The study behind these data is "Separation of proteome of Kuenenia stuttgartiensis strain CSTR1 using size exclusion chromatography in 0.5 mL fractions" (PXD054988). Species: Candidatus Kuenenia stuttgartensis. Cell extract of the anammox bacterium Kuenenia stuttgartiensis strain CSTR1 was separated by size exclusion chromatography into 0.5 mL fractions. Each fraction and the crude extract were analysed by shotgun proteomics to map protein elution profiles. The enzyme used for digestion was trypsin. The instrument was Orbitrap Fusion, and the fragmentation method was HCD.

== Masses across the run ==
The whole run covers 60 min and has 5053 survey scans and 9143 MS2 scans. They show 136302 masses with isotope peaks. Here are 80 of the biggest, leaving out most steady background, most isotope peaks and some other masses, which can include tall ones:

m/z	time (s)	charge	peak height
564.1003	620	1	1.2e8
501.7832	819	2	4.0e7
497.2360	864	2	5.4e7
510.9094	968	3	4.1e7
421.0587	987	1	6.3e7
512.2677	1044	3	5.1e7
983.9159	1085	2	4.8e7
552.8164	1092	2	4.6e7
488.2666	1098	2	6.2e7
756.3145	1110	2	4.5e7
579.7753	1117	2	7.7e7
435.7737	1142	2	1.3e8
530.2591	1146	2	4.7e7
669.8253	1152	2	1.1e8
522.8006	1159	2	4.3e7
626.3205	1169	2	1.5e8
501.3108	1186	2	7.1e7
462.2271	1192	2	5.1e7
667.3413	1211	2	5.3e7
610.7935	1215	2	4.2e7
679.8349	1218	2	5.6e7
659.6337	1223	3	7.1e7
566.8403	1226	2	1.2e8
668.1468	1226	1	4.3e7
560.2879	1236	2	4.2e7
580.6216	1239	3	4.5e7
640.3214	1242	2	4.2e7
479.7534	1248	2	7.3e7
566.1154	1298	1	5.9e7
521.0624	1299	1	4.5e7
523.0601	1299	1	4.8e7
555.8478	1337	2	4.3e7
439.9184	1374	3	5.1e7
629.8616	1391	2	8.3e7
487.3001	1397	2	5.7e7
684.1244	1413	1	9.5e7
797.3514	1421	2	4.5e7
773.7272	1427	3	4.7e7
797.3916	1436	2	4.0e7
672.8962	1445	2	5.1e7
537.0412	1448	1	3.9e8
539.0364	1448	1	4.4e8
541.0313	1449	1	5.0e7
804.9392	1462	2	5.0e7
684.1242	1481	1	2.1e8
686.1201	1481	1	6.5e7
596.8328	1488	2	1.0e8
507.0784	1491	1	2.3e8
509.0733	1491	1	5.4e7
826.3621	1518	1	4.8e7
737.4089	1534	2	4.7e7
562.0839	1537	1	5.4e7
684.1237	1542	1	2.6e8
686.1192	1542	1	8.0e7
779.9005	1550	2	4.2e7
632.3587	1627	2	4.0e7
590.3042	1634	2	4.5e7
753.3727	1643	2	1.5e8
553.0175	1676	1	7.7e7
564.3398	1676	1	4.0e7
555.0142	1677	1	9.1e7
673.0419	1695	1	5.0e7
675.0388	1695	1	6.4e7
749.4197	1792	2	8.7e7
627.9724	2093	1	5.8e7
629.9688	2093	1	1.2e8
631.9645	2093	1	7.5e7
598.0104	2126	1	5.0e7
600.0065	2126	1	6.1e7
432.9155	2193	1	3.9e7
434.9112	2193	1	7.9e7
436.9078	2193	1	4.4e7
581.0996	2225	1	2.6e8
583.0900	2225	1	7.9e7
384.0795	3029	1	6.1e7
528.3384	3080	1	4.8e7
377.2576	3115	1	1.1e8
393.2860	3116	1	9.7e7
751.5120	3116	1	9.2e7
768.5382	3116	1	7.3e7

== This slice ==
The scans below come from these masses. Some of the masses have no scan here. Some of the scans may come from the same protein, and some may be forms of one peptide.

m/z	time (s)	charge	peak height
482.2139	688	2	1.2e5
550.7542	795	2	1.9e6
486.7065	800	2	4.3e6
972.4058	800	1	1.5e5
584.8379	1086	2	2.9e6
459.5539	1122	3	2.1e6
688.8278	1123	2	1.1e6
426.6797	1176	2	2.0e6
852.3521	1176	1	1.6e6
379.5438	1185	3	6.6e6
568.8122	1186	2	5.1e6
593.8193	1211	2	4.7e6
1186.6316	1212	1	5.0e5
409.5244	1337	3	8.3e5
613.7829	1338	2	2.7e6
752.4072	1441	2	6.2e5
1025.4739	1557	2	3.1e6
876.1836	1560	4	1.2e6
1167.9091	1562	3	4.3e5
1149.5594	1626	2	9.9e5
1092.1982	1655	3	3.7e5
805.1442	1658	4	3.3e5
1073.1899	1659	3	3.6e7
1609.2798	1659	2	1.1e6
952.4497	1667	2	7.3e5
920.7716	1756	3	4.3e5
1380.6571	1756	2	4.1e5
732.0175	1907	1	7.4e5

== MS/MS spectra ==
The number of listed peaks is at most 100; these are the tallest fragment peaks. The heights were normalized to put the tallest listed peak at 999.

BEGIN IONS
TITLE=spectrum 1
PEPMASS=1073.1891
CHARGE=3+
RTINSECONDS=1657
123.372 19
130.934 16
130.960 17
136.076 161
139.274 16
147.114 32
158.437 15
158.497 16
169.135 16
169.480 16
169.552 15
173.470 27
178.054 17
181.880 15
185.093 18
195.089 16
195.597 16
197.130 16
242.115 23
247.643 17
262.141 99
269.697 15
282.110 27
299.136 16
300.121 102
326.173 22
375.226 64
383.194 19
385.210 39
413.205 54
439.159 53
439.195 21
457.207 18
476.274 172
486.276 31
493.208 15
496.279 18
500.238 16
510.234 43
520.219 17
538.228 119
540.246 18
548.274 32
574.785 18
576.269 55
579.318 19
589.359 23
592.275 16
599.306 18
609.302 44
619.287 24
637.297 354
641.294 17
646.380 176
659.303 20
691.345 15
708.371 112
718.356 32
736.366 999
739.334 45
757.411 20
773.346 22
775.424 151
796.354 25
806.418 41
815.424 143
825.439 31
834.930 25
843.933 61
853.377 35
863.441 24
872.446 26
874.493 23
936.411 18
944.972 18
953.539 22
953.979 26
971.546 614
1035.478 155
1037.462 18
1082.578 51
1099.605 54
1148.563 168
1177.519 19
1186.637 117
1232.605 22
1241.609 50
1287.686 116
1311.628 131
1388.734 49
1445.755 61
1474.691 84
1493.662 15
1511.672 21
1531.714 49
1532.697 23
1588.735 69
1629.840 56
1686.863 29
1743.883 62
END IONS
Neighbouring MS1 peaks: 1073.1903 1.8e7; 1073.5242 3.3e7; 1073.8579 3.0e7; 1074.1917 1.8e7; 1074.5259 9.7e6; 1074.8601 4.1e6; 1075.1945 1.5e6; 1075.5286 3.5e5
Peptide call: HGEDVVVPSDIYYGGPSGTTSQPVEGLTLDK [0.99]
Protein: Hydrazine synthase subunit alpha (kuste2861, Q1Q0T2, Kuenenia stuttgartiensis)
Ions assigned: 147.114 (y1) | 262.141 (y2) | 375.226 (y3) | 476.274 (y4) | 589.359 (y5) | 646.380 (y6) | 775.424 (y7) | 874.493 (y8) | 971.546 (y9) | 486.276 (y9++) | 1099.605 (y10) | 1186.637 (y11) | 1287.686 (y12) | 1388.734 (y13) | 1445.755 (y14) | 1629.840 (y16) | 815.424 (y16++) | 1686.863 (y17) | 843.933 (y17++) | 1743.883 (y18) | 872.446 (y18++) | 953.979 (y19++) | 1241.609 (y24++) | 195.089 (b2) | 439.159 (b4) | 538.228 (b5) | 637.297 (b6) | 736.366 (b7) | 1035.478 (b10) | 1148.563 (b11) | 574.785 (b11++) | 1311.628 (b12) | 1474.691 (b13) | 1531.714 (b14) | 1588.735 (b15) | 757.411 (y7-H2O) | 953.539 (y9-H2O) | 1082.578 (y10-NH3) | 806.418 (y16-H2O++) | 834.930 (y17-H2O++) | 863.441 (y18-H2O++) | 944.972 (y19-H2O++) | 1232.605 (y24-H2O++) | 520.219 (b5-H2O) | 619.287 (b6-H2O) | 718.356 (b7-H2O) | 510.234 (a5) | 609.302 (a6) | 708.371 (a7) | 169.135 (int(VP-CO)) | 185.093 (int(PS)) | 197.130 (int(VP)) | 242.115 (int(GPS)) | 282.110 (int(PSD-H2O)) | 299.136 (int(GGPS)) | 300.121 (int(PSD)) | 326.173 (int(PVE)) | 383.194 (int(PVEG)) | 413.205 (int(PSDI)) | 496.279 (int(PVEGL)) | 576.269 (int(PSDIY)) | 739.334 (int(PSDIYY)) | 136.076 (imm(Y))

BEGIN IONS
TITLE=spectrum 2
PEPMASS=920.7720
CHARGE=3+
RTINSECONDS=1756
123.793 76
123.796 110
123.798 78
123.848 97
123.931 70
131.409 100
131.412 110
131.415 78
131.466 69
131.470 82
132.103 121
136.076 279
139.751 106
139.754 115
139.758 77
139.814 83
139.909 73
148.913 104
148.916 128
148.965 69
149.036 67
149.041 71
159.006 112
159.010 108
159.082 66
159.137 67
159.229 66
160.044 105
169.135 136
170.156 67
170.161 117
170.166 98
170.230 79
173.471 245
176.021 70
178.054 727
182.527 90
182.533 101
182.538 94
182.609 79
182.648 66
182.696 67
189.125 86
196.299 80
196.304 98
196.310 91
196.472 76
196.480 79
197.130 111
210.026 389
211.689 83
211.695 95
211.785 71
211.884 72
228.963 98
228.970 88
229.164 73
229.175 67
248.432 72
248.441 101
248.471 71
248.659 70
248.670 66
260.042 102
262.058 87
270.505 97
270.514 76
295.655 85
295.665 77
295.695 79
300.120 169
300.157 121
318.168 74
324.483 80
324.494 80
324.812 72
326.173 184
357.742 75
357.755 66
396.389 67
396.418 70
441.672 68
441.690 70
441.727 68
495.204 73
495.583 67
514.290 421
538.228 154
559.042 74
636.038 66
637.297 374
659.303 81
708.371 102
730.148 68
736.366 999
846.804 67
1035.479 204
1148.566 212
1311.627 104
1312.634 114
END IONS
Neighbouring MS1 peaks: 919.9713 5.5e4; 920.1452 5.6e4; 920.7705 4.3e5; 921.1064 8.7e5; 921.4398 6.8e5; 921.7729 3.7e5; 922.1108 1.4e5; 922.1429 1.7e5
Against scan 1, this peptide measures about 457.25 Da lighter. Shared peaks include that scan's b5, b6, b7, b10, b11 and b12. Moved by the same mass: that scan's y5 to 132.103 (y1 here), y6 to 189.125 (y2 here), y7 to 318.168 (y3 here), y9 to 514.290 (y5 here).
Peptide call: HGEDVVVPSDIYYGGPSGTTSQPVEGL [0.90]
Protein: Hydrazine synthase subunit alpha (kuste2861, Q1Q0T2, Kuenenia stuttgartiensis)
Ions assigned: 132.103 (y1) | 189.125 (y2) | 318.168 (y3) | 514.290 (y5) | 538.228 (b5) | 637.297 (b6) | 736.366 (b7) | 1035.479 (b10) | 1148.566 (b11) | 1311.627 (b12) | 300.157 (y3-H2O) | 708.371 (a7) | 300.120 (int(PSD)) | 326.173 (int(PVE)) | 136.076 (imm(Y)) | 1312.634 (b12 isotope)

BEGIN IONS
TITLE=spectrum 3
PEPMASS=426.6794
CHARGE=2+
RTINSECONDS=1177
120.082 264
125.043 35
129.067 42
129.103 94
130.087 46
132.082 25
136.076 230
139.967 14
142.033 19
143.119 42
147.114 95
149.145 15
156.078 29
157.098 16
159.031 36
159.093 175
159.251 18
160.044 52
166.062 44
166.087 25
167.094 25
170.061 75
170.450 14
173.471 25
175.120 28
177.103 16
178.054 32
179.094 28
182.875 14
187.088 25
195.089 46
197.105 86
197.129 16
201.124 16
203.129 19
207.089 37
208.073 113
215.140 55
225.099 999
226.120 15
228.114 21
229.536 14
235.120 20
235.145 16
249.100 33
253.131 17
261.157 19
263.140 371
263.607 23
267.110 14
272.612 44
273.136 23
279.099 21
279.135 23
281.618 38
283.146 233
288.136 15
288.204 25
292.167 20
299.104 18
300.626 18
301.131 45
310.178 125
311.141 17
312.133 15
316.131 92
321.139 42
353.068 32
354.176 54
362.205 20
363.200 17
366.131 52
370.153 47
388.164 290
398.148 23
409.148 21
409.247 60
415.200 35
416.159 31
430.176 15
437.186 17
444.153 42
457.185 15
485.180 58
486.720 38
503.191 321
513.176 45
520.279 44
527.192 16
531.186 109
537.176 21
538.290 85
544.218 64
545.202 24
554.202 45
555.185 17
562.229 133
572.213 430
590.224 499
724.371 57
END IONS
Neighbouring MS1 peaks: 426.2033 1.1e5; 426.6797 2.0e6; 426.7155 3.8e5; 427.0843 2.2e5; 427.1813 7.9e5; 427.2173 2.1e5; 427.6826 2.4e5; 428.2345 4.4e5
Peptide call: SHYDSPF [0.90]
Protein: Hydrazine synthase subunit alpha (kuste2861, Q1Q0T2, Kuenenia stuttgartiensis)
Ions assigned: 166.087 (y1) | 263.140 (y2) | 225.099 (b2) | 388.164 (b3) | 503.191 (b4) | 590.224 (b5) | 207.089 (b2-H2O) | 370.153 (b3-H2O) | 485.180 (b4-H2O) | 572.213 (b5-H2O) | 197.105 (a2) | 562.229 (a5) | 273.136 (int(HY-CO)) | 279.099 (int(YD)) | 301.131 (int(HY)) | 366.131 (int(YDS)) | 416.159 (int(HYD)) | 120.082 (imm(F)) | 136.076 (imm(Y))

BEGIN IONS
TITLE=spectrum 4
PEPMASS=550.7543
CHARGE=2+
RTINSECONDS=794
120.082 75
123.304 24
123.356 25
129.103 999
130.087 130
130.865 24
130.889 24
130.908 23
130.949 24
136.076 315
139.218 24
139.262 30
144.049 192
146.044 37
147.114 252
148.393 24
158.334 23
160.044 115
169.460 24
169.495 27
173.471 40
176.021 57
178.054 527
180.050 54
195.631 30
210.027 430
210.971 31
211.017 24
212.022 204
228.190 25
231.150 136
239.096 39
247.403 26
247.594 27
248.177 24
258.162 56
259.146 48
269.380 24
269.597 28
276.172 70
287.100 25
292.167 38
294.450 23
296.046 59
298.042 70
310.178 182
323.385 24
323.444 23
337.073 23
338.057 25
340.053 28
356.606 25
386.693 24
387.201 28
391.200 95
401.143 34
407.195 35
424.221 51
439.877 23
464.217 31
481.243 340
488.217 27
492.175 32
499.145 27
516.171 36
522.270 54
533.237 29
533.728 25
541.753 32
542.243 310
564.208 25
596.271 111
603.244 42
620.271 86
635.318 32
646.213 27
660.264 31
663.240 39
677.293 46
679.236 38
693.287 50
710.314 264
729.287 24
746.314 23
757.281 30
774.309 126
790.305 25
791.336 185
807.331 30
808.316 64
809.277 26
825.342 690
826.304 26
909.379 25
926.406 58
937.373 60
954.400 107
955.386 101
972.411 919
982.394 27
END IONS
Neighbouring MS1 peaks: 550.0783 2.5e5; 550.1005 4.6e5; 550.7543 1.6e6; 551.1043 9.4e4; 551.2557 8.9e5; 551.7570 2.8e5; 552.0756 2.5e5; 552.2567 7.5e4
Peptide call: KFDNDGNYK [0.99]
Protein: Hydrazine synthase subunit alpha (kuste2861, Q1Q0T2, Kuenenia stuttgartiensis)
Ions assigned: 147.114 (y1) | 310.178 (y2) | 424.221 (y3) | 481.243 (y4) | 596.271 (y5) | 710.314 (y6) | 825.342 (y7) | 972.411 (y8) | 276.172 (b2) | 391.200 (b3) | 620.271 (b5) | 677.293 (b6) | 791.336 (b7) | 954.400 (b8) | 129.103 (y1-H2O) | 130.087 (y1-NH3) | 292.167 (y2-H2O) | 407.195 (y3-NH3) | 464.217 (y4-NH3) | 693.287 (y6-NH3) | 807.331 (y7-H2O) | 808.316 (y7-NH3) | 955.386 (y8-NH3) | 258.162 (b2-H2O) | 259.146 (b2-NH3) | 488.217 (b4-NH3) | 603.244 (b5-NH3) | 660.264 (b6-NH3) | 774.309 (b7-NH3) | 937.373 (b8-NH3) | 248.177 (a2) | 926.406 (a8) | 541.753 (precursor-H2O++) | 542.243 (precursor-NH3++) | 287.100 (int(NDG)) | 401.143 (int(NDGN)) | 492.175 (int(FDND)) | 120.082 (imm(F)) | 136.076 (imm(Y))

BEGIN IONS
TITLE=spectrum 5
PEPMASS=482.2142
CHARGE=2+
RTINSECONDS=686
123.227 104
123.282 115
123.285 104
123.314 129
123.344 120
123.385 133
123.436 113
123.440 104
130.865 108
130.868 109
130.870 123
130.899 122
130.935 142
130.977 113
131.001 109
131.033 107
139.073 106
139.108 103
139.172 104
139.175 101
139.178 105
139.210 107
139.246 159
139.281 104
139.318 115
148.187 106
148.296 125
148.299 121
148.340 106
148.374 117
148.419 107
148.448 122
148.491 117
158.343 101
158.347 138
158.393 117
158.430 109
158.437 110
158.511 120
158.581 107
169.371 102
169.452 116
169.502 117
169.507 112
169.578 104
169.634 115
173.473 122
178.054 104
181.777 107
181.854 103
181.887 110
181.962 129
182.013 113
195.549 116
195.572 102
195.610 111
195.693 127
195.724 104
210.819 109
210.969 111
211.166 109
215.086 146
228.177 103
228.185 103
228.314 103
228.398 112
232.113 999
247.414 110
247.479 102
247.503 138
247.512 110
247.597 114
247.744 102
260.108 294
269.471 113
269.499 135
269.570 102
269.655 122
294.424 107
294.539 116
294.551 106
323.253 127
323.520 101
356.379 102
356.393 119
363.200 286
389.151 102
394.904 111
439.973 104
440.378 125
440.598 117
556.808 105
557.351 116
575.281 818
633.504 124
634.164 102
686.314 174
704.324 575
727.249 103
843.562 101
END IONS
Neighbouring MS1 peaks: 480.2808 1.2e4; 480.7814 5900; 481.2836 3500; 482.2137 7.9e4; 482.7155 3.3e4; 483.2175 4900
Peptide call: not identified

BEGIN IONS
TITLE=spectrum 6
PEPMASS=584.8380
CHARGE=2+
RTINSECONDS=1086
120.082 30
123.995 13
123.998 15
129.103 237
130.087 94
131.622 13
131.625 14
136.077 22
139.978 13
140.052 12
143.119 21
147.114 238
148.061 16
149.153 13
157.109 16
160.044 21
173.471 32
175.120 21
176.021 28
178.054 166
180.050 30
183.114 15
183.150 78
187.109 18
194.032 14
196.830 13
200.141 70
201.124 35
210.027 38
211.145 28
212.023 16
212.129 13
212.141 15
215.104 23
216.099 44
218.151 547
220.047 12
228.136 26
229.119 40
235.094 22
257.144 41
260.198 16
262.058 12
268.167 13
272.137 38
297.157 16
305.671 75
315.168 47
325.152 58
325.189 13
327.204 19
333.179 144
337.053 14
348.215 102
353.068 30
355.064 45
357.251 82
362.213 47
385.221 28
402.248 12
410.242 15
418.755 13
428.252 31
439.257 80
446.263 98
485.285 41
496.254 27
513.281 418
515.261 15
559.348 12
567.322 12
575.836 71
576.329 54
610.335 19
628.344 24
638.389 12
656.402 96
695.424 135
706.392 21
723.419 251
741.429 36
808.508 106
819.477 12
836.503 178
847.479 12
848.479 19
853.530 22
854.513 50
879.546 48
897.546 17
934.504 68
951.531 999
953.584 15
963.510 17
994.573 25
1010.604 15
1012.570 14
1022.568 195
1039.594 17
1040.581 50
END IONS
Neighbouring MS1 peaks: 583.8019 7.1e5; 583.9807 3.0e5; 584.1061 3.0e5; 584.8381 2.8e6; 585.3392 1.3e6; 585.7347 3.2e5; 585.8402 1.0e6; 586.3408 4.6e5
Peptide call: RDIQPILDAK [0.99]
Protein: Hydrazine synthase subunit alpha (kuste2861, Q1Q0T2, Kuenenia stuttgartiensis)
Ions assigned: 147.114 (y1) | 218.151 (y2) | 333.179 (y3) | 446.263 (y4) | 559.348 (y5) | 656.402 (y6) | 897.546 (y8) | 1012.570 (y9) | 272.137 (b2) | 385.221 (b3) | 513.281 (b4) | 610.335 (b5) | 305.671 (b5++) | 723.419 (b6) | 362.213 (b6++) | 836.503 (b7) | 418.755 (b7++) | 951.531 (b8) | 1022.568 (b9) | 129.103 (y1-H2O) | 130.087 (y1-NH3) | 200.141 (y2-H2O) | 201.124 (y2-NH3) | 315.168 (y3-H2O) | 428.252 (y4-H2O) | 638.389 (y6-H2O) | 496.254 (b4-NH3) | 297.157 (b5-NH3++) | 706.392 (b6-NH3) | 819.477 (b7-NH3) | 410.242 (b7-NH3++) | 934.504 (b8-NH3) | 485.285 (a4) | 695.424 (a6) | 808.508 (a7) | 994.573 (a9) | 575.836 (precursor-H2O++) | 576.329 (precursor-NH3++) | 183.150 (int(PI-CO)) | 211.145 (int(PI)) | 229.119 (int(DI)) | 439.257 (int(PILD))

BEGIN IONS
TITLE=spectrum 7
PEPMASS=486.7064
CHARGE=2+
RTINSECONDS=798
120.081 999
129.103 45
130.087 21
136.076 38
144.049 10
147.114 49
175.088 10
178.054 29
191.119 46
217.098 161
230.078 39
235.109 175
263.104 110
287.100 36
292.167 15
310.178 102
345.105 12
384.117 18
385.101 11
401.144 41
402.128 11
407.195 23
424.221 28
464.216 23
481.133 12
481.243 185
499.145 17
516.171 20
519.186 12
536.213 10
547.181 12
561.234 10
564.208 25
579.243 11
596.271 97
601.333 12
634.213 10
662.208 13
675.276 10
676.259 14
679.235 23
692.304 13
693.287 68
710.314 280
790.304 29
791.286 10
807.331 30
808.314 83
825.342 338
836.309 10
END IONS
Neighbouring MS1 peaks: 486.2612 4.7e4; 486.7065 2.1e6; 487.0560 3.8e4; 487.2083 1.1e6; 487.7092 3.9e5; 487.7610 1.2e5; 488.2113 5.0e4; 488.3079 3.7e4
Compared with scan 4, the neutral mass is about 128.10 Da lighter. The peaks in common include that scan's y1, y2, y3, y4, y5, y6 and y7. Shifted by that mass: scan 4's b3 to 263.104 (b2 here).
Peptide call: FDNDGNYK [0.99]
Protein: Hydrazine synthase subunit alpha (kuste2861, Q1Q0T2, Kuenenia stuttgartiensis)
Ions assigned: 147.114 (y1) | 310.178 (y2) | 424.221 (y3) | 481.243 (y4) | 596.271 (y5) | 710.314 (y6) | 825.342 (y7) | 263.104 (b2) | 129.103 (y1-H2O) | 130.087 (y1-NH3) | 292.167 (y2-H2O) | 407.195 (y3-NH3) | 464.216 (y4-NH3) | 579.243 (y5-NH3) | 692.304 (y6-H2O) | 693.287 (y6-NH3) | 807.331 (y7-H2O) | 808.314 (y7-NH3) | 235.109 (a2) | 230.078 (int(DN)) | 287.100 (int(NDG)) | 345.105 (int(DND)) | 401.144 (int(NDGN)) | 402.128 (int(DNDG)) | 120.081 (imm(F)) | 136.076 (imm(Y))

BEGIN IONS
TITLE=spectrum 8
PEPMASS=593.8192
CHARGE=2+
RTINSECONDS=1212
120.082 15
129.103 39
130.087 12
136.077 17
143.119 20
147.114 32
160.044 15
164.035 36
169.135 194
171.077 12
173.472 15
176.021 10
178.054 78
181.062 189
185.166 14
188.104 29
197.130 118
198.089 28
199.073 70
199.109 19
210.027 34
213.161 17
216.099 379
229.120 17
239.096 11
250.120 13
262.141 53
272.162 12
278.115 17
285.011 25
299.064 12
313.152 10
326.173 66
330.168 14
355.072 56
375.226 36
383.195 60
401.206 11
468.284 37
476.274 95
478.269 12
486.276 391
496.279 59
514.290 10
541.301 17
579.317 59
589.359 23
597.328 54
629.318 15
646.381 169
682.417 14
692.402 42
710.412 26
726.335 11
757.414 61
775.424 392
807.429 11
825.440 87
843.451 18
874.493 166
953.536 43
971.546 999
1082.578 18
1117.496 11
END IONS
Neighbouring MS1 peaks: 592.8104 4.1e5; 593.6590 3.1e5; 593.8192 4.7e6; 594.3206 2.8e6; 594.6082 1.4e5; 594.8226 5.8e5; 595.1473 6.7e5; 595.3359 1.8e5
Against scan 1, this peptide measures about 2030.92 Da lighter. The peaks in common include that scan's y3, y4, y5, y6, y7, y8, y9 and y9++.
Peptide call: SQPVEGLTLDK [0.99]
Protein: Hydrazine synthase subunit alpha (kuste2861, Q1Q0T2, Kuenenia stuttgartiensis)
Ions assigned: 147.114 (y1) | 262.141 (y2) | 375.226 (y3) | 476.274 (y4) | 589.359 (y5) | 646.381 (y6) | 775.424 (y7) | 874.493 (y8) | 971.546 (y9) | 486.276 (y9++) | 216.099 (b2) | 313.152 (b3) | 129.103 (y1-H2O) | 130.087 (y1-NH3) | 757.414 (y7-H2O) | 953.536 (y9-H2O) | 1082.578 (y10-NH3) | 541.301 (y10-H2O++) | 198.089 (b2-H2O) | 199.073 (b2-NH3) | 188.104 (a2) | 169.135 (int(PV-CO)) | 197.130 (int(PV)) | 229.120 (int(VE)) | 272.162 (int(GLT)) | 326.173 (int(PVE)) | 330.168 (int(TLD)) | 383.195 (int(PVEG)) | 401.206 (int(EGLT)) | 496.279 (int(PVEGL)) | 597.328 (int(PVEGLT))

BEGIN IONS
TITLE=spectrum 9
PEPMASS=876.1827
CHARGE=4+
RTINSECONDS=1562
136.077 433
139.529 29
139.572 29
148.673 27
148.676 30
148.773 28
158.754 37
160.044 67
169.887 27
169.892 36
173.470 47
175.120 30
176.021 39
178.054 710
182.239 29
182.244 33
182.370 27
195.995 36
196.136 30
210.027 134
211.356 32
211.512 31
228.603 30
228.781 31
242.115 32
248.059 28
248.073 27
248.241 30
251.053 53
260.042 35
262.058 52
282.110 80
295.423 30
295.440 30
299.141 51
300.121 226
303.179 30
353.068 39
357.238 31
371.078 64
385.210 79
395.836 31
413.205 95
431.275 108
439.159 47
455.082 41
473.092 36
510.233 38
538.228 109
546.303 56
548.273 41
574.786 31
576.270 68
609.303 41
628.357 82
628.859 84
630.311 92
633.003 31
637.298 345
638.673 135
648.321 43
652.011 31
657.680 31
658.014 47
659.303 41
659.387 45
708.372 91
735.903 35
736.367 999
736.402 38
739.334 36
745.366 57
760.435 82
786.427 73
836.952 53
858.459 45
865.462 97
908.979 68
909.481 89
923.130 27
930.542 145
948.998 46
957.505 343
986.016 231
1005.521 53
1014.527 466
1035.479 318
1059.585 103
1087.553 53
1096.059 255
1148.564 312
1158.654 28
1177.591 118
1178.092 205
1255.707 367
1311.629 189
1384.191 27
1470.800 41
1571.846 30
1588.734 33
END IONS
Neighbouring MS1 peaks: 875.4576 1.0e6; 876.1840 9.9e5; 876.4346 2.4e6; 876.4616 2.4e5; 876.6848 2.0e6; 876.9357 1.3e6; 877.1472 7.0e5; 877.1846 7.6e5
Relative to scan 1, the neutral mass is about 284.16 Da heavier. Shared peaks include scan 1's b5, b6, b7, b10, b11, b11++, b12 and b15. Moved by the same mass: scan 1's y1 to 431.275 (y3 here), y2 to 546.303 (y4 here), y3 to 659.387 (y5 here), y4 to 760.435 (y6 here), y6 to 930.542 (y8 here).
Peptide call: HGEDVVVPSDIYYGGPSGTTSQPVEGLTLDKQR [0.99]
Protein: Hydrazine synthase subunit alpha (kuste2861, Q1Q0T2, Kuenenia stuttgartiensis)
Ions assigned: 175.120 (y1) | 303.179 (y2) | 431.275 (y3) | 546.303 (y4) | 659.387 (y5) | 760.435 (y6) | 930.542 (y8) | 1059.585 (y9) | 1158.654 (y10) | 1255.707 (y11) | 628.357 (y11++) | 1470.800 (y13) | 735.903 (y13++) | 1571.846 (y14) | 786.427 (y14++) | 836.952 (y15++) | 865.462 (y16++) | 908.979 (y17++) | 957.505 (y18++) | 638.673 (y18+++) | 986.016 (y19++) | 657.680 (y19+++) | 1014.527 (y20++) | 1096.059 (y21++) | 1177.591 (y22++) | 439.159 (b4) | 538.228 (b5) | 637.298 (b6) | 736.367 (b7) | 1035.479 (b10) | 1148.564 (b11) | 574.786 (b11++) | 1311.629 (b12) | 1588.734 (b15) | 948.998 (y18-NH3++) | 1005.521 (y20-H2O++) | 1087.553 (y21-NH3++) | 510.233 (a5) | 609.303 (a6) | 708.372 (a7) | 242.115 (int(GPS)) | 282.110 (int(PSD-H2O)) | 300.121 (int(PSD)) | 413.205 (int(PSDI)) | 576.270 (int(PSDIY)) | 739.334 (int(PSDIYY)) | 136.077 (imm(Y)) | 628.859 (y11++ isotope) | 658.014 (y19+++ isotope) | 736.402 (y13++ isotope) | 909.481 (y17++ isotope) | 1178.092 (y22++ isotope)

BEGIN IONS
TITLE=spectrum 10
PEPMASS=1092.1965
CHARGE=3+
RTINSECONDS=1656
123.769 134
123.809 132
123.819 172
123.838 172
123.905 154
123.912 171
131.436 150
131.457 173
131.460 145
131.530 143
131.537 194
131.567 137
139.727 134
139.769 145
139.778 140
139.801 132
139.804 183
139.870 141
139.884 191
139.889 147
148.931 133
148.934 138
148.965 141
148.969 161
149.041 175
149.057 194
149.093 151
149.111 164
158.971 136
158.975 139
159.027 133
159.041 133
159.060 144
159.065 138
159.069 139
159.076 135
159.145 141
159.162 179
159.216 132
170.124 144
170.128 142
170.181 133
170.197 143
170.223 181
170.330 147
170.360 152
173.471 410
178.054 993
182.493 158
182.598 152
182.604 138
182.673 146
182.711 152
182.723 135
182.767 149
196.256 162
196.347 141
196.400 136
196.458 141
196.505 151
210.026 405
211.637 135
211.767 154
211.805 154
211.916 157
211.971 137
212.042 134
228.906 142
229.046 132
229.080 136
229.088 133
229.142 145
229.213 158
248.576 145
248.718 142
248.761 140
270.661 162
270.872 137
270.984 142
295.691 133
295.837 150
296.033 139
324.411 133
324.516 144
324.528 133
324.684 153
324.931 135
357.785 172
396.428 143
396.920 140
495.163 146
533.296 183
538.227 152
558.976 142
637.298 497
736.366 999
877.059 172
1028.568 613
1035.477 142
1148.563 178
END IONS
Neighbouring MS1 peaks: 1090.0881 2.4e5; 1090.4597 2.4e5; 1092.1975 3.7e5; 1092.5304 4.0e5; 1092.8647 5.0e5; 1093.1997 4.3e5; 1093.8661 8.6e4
Peptide call: HGEDVVVPSDIYYGGPSGTTSQPVEGLTLD(+57.02)K [0.35]
Protein: Hydrazine synthase subunit alpha (kuste2861, Q1Q0T2, Kuenenia stuttgartiensis), if the peptide is right
Ions assigned: 533.296 (y4) | 1028.568 (y9) | 538.227 (b5) | 637.298 (b6) | 736.366 (b7) | 1035.477 (b10) | 1148.563 (b11)

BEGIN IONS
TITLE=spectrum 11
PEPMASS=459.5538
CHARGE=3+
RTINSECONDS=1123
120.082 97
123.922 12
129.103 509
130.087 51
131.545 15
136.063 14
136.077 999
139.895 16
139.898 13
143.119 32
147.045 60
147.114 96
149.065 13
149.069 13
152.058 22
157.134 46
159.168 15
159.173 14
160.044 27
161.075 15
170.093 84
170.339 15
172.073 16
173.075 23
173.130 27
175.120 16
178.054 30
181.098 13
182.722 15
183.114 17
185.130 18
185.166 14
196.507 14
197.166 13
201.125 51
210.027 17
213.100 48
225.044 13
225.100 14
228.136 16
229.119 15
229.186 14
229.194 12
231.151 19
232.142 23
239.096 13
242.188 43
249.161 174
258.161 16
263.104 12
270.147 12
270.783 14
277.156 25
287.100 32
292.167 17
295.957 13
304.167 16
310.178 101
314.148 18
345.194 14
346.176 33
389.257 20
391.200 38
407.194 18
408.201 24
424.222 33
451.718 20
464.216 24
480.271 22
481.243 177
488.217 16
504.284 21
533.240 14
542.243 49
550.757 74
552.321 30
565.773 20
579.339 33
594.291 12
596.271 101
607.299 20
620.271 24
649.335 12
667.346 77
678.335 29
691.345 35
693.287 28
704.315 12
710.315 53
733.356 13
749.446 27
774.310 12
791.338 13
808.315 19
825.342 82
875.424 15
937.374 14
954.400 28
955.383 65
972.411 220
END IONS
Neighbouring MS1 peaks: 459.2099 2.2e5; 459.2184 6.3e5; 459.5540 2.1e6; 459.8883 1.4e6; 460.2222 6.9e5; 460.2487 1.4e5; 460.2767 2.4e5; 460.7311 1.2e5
Relative to scan 4, this peptide measures about 276.15 Da heavier. Shared peaks include scan 4's y1, y2, y3, y4, y5, y6, y7 and y8. Moved by the same mass: scan 4's b2 to 552.321 (b4 here), b3 to 667.346 (b5 here).
Peptide call: YLKFDNDGNYK [0.99]
Protein: Hydrazine synthase subunit alpha (kuste2861, Q1Q0T2, Kuenenia stuttgartiensis)
Ions assigned: 147.114 (y1) | 310.178 (y2) | 424.222 (y3) | 481.243 (y4) | 596.271 (y5) | 710.315 (y6) | 825.342 (y7) | 972.411 (y8) | 550.757 (y9++) | 607.299 (y10++) | 277.156 (b2) | 552.321 (b4) | 667.346 (b5) | 391.200 (b6++) | 129.103 (y1-H2O) | 130.087 (y1-NH3) | 292.167 (y2-H2O) | 407.194 (y3-NH3) | 464.216 (y4-NH3) | 693.287 (y6-NH3) | 808.315 (y7-NH3) | 954.400 (y8-H2O) | 955.383 (y8-NH3) | 542.243 (y9-NH3++) | 649.335 (b5-H2O) | 249.161 (a2) | 172.073 (int(GN)) | 242.188 (int(LK)) | 263.104 (int(FD)) | 287.100 (int(NDG)) | 389.257 (int(LKF)) | 504.284 (int(LKFD)) | 120.082 (imm(F)) | 136.077 (imm(Y))

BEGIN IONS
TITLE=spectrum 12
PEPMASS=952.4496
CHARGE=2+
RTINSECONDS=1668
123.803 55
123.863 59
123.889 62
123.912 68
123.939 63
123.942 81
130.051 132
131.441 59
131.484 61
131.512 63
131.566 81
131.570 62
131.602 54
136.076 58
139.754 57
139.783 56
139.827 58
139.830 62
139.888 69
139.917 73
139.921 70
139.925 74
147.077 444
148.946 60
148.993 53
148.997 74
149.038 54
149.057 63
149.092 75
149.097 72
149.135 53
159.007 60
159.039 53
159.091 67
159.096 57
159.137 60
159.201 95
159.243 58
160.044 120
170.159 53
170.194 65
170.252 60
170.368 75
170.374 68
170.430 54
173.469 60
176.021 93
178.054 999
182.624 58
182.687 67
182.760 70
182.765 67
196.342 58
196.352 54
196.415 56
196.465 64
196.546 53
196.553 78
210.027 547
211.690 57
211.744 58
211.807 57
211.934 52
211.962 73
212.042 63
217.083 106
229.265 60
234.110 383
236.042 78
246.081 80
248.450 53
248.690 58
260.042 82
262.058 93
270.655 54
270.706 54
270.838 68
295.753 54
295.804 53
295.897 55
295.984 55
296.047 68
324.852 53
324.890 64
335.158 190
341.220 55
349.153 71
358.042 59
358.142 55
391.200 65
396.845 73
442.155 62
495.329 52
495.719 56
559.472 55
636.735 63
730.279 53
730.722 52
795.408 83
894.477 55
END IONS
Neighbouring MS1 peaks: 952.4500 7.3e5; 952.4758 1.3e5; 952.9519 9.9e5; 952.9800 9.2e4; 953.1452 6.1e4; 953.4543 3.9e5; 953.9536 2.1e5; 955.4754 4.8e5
Peptide call: GIIGYQYVESDGSTVTSQ [0.90]
Protein: Hydrazine synthase subunit alpha (kuste2861, Q1Q0T2, Kuenenia stuttgartiensis)
Ions assigned: 147.077 (y1) | 234.110 (y2) | 335.158 (y3) | 341.220 (b4) | 795.408 (b7) | 894.477 (b8) | 130.051 (y1-NH3) | 217.083 (y2-NH3) | 136.076 (imm(Y))

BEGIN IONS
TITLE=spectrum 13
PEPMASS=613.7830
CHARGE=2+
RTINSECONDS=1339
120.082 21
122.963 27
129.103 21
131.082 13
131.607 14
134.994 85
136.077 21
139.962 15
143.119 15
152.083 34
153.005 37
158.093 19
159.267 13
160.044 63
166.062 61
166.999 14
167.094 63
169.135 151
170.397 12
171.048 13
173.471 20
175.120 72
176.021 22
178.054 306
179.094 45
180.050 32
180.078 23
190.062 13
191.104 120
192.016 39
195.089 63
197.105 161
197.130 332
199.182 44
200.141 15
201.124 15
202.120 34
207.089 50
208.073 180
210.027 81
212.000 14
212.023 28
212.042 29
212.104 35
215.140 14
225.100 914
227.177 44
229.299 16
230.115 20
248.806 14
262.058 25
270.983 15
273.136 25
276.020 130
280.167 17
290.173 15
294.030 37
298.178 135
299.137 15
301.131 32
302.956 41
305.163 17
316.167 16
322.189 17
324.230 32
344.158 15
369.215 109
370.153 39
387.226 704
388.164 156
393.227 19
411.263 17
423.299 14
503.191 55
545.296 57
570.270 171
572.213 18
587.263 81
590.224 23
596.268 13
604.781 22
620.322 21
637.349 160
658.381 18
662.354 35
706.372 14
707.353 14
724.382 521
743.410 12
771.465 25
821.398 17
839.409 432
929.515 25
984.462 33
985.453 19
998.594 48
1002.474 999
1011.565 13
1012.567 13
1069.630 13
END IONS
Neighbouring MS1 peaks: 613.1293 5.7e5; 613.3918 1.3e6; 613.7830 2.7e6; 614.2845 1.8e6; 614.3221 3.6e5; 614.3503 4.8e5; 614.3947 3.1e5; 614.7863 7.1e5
Against scan 3, the neutral mass is about 374.21 Da heavier. Recurring here: that scan's b2, b3, b4 and b5. Shifted by that mass: scan 3's y2 to 637.349 (y5 here).
Peptide call: SHYDSPFAFR [0.99]
Protein: Hydrazine synthase subunit alpha (kuste2861, Q1Q0T2, Kuenenia stuttgartiensis)
Ions assigned: 175.120 (y1) | 322.189 (y2) | 393.227 (y3) | 637.349 (y5) | 724.382 (y6) | 839.409 (y7) | 1002.474 (y8) | 570.270 (y9++) | 225.100 (b2) | 388.164 (b3) | 503.191 (b4) | 590.224 (b5) | 158.093 (y1-NH3) | 305.163 (y2-NH3) | 620.322 (y5-NH3) | 706.372 (y6-H2O) | 707.353 (y6-NH3) | 821.398 (y7-H2O) | 984.462 (y8-H2O) | 985.453 (y8-NH3) | 207.089 (b2-H2O) | 370.153 (b3-H2O) | 572.213 (b5-H2O) | 197.105 (a2) | 604.781 (precursor-H2O++) | 273.136 (int(HY-CO)) | 301.131 (int(HY)) | 316.167 (int(PFA)) | 120.082 (imm(F)) | 136.077 (imm(Y))

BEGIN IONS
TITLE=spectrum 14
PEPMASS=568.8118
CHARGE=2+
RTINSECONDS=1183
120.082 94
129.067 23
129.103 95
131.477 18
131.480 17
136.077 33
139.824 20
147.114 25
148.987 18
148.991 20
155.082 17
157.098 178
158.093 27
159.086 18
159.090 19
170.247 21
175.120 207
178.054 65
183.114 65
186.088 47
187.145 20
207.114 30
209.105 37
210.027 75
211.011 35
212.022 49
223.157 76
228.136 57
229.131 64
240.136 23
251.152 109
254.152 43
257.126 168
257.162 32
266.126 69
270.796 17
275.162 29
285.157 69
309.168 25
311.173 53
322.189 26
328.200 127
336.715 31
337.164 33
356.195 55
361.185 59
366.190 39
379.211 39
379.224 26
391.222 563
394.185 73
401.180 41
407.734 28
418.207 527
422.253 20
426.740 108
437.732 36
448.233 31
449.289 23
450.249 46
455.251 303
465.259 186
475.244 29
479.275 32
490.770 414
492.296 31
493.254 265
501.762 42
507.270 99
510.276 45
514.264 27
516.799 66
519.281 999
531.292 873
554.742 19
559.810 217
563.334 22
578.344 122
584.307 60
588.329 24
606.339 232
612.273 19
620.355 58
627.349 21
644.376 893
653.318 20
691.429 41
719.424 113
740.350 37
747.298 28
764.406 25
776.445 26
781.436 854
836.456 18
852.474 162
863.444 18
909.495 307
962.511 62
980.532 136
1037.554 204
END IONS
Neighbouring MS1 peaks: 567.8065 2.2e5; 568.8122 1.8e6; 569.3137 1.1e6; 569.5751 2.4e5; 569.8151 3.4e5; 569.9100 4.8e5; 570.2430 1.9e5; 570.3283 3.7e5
Peptide call: VGAGAHLLGGER [0.99]
Protein: Hydrazine synthase subunit alpha (kuste2861, Q1Q0T2, Kuenenia stuttgartiensis)
Ions assigned: 175.120 (y1) | 361.185 (y3) | 418.207 (y4) | 531.292 (y5) | 644.376 (y6) | 781.436 (y7) | 391.222 (y7++) | 852.474 (y8) | 426.740 (y8++) | 909.495 (y9) | 455.251 (y9++) | 980.532 (y10) | 490.770 (y10++) | 1037.554 (y11) | 519.281 (y11++) | 157.098 (b2) | 228.136 (b3) | 285.157 (b4) | 356.195 (b5) | 493.254 (b6) | 606.339 (b7) | 719.424 (b8) | 776.445 (b9) | 962.511 (b11) | 158.093 (y1-NH3) | 401.180 (y4-NH3) | 514.264 (y5-NH3) | 627.349 (y6-NH3) | 764.406 (y7-NH3) | 510.276 (y11-H2O++) | 475.244 (b6-H2O) | 588.329 (b7-H2O) | 129.103 (a2) | 257.162 (a4) | 328.200 (a5) | 465.259 (a6) | 578.344 (a7) | 691.429 (a8) | 559.810 (precursor-H2O++) | 129.067 (int(GA)) | 186.088 (int(GAG)) | 209.105 (int(AH)) | 223.157 (int(HL-CO)) | 251.152 (int(HL)) | 257.126 (int(GAGA)) | 266.126 (int(GAH)) | 322.189 (int(AHL)) | 337.164 (int(AGAH)) | 379.211 (int(GAHL))

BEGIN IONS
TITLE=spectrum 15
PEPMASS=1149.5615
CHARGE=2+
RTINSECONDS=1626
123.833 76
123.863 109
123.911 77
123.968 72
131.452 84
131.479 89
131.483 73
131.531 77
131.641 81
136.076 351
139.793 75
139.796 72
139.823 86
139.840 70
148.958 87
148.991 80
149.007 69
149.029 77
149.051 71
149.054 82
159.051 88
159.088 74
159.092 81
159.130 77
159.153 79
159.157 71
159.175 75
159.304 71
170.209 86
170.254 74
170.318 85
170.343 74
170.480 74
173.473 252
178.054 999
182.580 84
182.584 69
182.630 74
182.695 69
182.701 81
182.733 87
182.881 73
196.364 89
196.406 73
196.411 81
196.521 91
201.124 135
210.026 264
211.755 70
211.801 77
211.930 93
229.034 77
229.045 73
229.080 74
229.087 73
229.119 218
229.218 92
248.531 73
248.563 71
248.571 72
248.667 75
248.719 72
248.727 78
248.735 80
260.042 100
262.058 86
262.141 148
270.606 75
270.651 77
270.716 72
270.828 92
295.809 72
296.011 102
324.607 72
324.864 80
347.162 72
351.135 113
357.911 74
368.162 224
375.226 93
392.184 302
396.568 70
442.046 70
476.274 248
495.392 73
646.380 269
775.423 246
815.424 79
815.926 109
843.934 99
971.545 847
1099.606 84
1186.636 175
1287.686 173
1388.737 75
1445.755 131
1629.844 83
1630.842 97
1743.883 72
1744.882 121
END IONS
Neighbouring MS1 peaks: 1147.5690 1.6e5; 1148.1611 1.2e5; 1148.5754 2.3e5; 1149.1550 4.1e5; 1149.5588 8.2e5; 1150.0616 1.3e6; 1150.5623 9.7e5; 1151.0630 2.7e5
Compared with scan 1, the neutral mass is about 919.44 Da lighter. Shared peaks include scan 1's y11, y12, y13, y14, y16, y16++, y17++ and y18. Moved by the same mass: that scan's b11 to 229.119 (b2 here), b12 to 392.184 (b3 here).
Peptide call: DIYYGGPSGTTSQPVEGLTLDK [0.99]
Protein: Hydrazine synthase subunit alpha (kuste2861, Q1Q0T2, Kuenenia stuttgartiensis)
Ions assigned: 262.141 (y2) | 375.226 (y3) | 476.274 (y4) | 646.380 (y6) | 775.423 (y7) | 971.545 (y9) | 1099.606 (y10) | 1186.636 (y11) | 1287.686 (y12) | 1388.737 (y13) | 1445.755 (y14) | 1629.844 (y16) | 815.424 (y16++) | 843.934 (y17++) | 1743.883 (y18) | 229.119 (b2) | 392.184 (b3) | 201.124 (a2) | 136.076 (imm(Y)) | 815.926 (y16++ isotope) | 1630.842 (y16 isotope) | 1744.882 (y18 isotope)

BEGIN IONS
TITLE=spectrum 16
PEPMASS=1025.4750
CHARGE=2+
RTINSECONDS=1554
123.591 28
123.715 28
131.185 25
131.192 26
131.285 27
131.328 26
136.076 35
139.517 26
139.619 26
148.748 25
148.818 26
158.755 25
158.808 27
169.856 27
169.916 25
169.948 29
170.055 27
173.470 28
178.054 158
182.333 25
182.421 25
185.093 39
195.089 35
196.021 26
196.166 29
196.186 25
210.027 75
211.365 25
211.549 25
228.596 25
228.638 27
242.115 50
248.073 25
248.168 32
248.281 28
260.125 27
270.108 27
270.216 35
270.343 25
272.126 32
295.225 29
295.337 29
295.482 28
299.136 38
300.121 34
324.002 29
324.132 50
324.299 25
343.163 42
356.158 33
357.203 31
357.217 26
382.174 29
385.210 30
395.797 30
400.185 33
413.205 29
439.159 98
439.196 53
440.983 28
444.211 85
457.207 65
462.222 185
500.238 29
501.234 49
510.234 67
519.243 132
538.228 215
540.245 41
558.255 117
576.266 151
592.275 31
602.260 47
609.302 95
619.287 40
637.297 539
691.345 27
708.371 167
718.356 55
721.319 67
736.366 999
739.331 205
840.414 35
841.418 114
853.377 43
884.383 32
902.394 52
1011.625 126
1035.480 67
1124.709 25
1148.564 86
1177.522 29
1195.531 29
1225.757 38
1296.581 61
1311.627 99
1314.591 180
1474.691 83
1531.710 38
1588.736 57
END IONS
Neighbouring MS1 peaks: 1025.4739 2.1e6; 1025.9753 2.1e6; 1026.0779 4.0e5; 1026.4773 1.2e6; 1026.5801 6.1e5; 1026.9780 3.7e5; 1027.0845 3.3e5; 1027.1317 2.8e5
Relative to scan 2, this peptide measures about 710.36 Da lighter. The peaks in common include that scan's b5, b6, b7, b10, b11 and b12.
Peptide call: HGEDVVVPSDIYYGGPSGTT [0.99]
Protein: Hydrazine synthase subunit alpha (kuste2861, Q1Q0T2, Kuenenia stuttgartiensis)
Ions assigned: 462.222 (y5) | 519.243 (y6) | 576.266 (y7) | 739.331 (y8) | 902.394 (y9) | 1314.591 (y13) | 195.089 (b2) | 324.132 (b3) | 439.159 (b4) | 538.228 (b5) | 637.297 (b6) | 736.366 (b7) | 1035.480 (b10) | 1148.564 (b11) | 1311.627 (b12) | 1474.691 (b13) | 1531.710 (b14) | 1588.736 (b15) | 260.125 (y3-H2O) | 444.211 (y5-H2O) | 501.234 (y6-H2O) | 558.255 (y7-H2O) | 721.319 (y8-H2O) | 884.383 (y9-H2O) | 1296.581 (y13-H2O) | 619.287 (b6-H2O) | 718.356 (b7-H2O) | 510.234 (a5) | 609.302 (a6) | 708.371 (a7) | 185.093 (int(PS)) | 242.115 (int(GPS)) | 299.136 (int(GGPS)) | 300.121 (int(PSD)) | 343.163 (int(PSGT)) | 413.205 (int(PSDI)) | 136.076 (imm(Y))

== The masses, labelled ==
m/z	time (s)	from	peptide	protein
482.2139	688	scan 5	no label	-
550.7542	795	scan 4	KFDNDGNYK	kuste2861
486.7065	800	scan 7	FDNDGNYK	kuste2861
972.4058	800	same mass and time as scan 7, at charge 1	FDNDGNYK	kuste2861
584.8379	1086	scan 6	RDIQPILDAK	kuste2861
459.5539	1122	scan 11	YLKFDNDGNYK	kuste2861
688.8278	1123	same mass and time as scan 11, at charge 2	YLKFDNDGNYK	kuste2861
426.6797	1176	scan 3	SHYDSPF	kuste2861
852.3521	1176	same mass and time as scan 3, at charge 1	SHYDSPF	kuste2861
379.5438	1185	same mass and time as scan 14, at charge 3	VGAGAHLLGGER	kuste2861
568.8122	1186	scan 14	VGAGAHLLGGER	kuste2861
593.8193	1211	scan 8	SQPVEGLTLDK	kuste2861
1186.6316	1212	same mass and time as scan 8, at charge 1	SQPVEGLTLDK	kuste2861
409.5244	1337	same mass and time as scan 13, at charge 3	SHYDSPFAFR	kuste2861
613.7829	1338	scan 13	SHYDSPFAFR	kuste2861
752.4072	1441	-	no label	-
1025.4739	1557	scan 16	HGEDVVVPSDIYYGGPSGTT	kuste2861
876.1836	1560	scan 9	HGEDVVVPSDIYYGGPSGTTSQPVEGLTLDKQR	kuste2861
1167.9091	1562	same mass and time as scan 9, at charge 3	HGEDVVVPSDIYYGGPSGTTSQPVEGLTLDKQR	kuste2861
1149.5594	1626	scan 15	DIYYGGPSGTTSQPVEGLTLDK	kuste2861
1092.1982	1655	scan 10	HGEDVVVPSDIYYGGPSGTTSQPVEGLTLD(+57.02)K (only a guess)	kuste2861, if the peptide is right
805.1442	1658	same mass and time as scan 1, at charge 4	HGEDVVVPSDIYYGGPSGTTSQPVEGLTLDK	kuste2861
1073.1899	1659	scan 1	HGEDVVVPSDIYYGGPSGTTSQPVEGLTLDK	kuste2861
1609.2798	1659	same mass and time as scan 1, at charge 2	HGEDVVVPSDIYYGGPSGTTSQPVEGLTLDK	kuste2861
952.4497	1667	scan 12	GIIGYQYVESDGSTVTSQ	kuste2861
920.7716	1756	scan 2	HGEDVVVPSDIYYGGPSGTTSQPVEGL	kuste2861
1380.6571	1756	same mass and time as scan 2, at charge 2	HGEDVVVPSDIYYGGPSGTTSQPVEGL	kuste2861
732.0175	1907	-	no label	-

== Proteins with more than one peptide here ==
- Scans 1, 2, 3, 4, 6, 7, 8, 9, 11, 12, 13, 14, 15 and 16: 14 peptides of Hydrazine synthase subunit alpha (kuste2861, Q1Q0T2, Kuenenia stuttgartiensis). These scans cover residues 507-518, 531-548, 613-633, 637-669 and 675-684 of its 809 residues. Scan 10 may belong here too.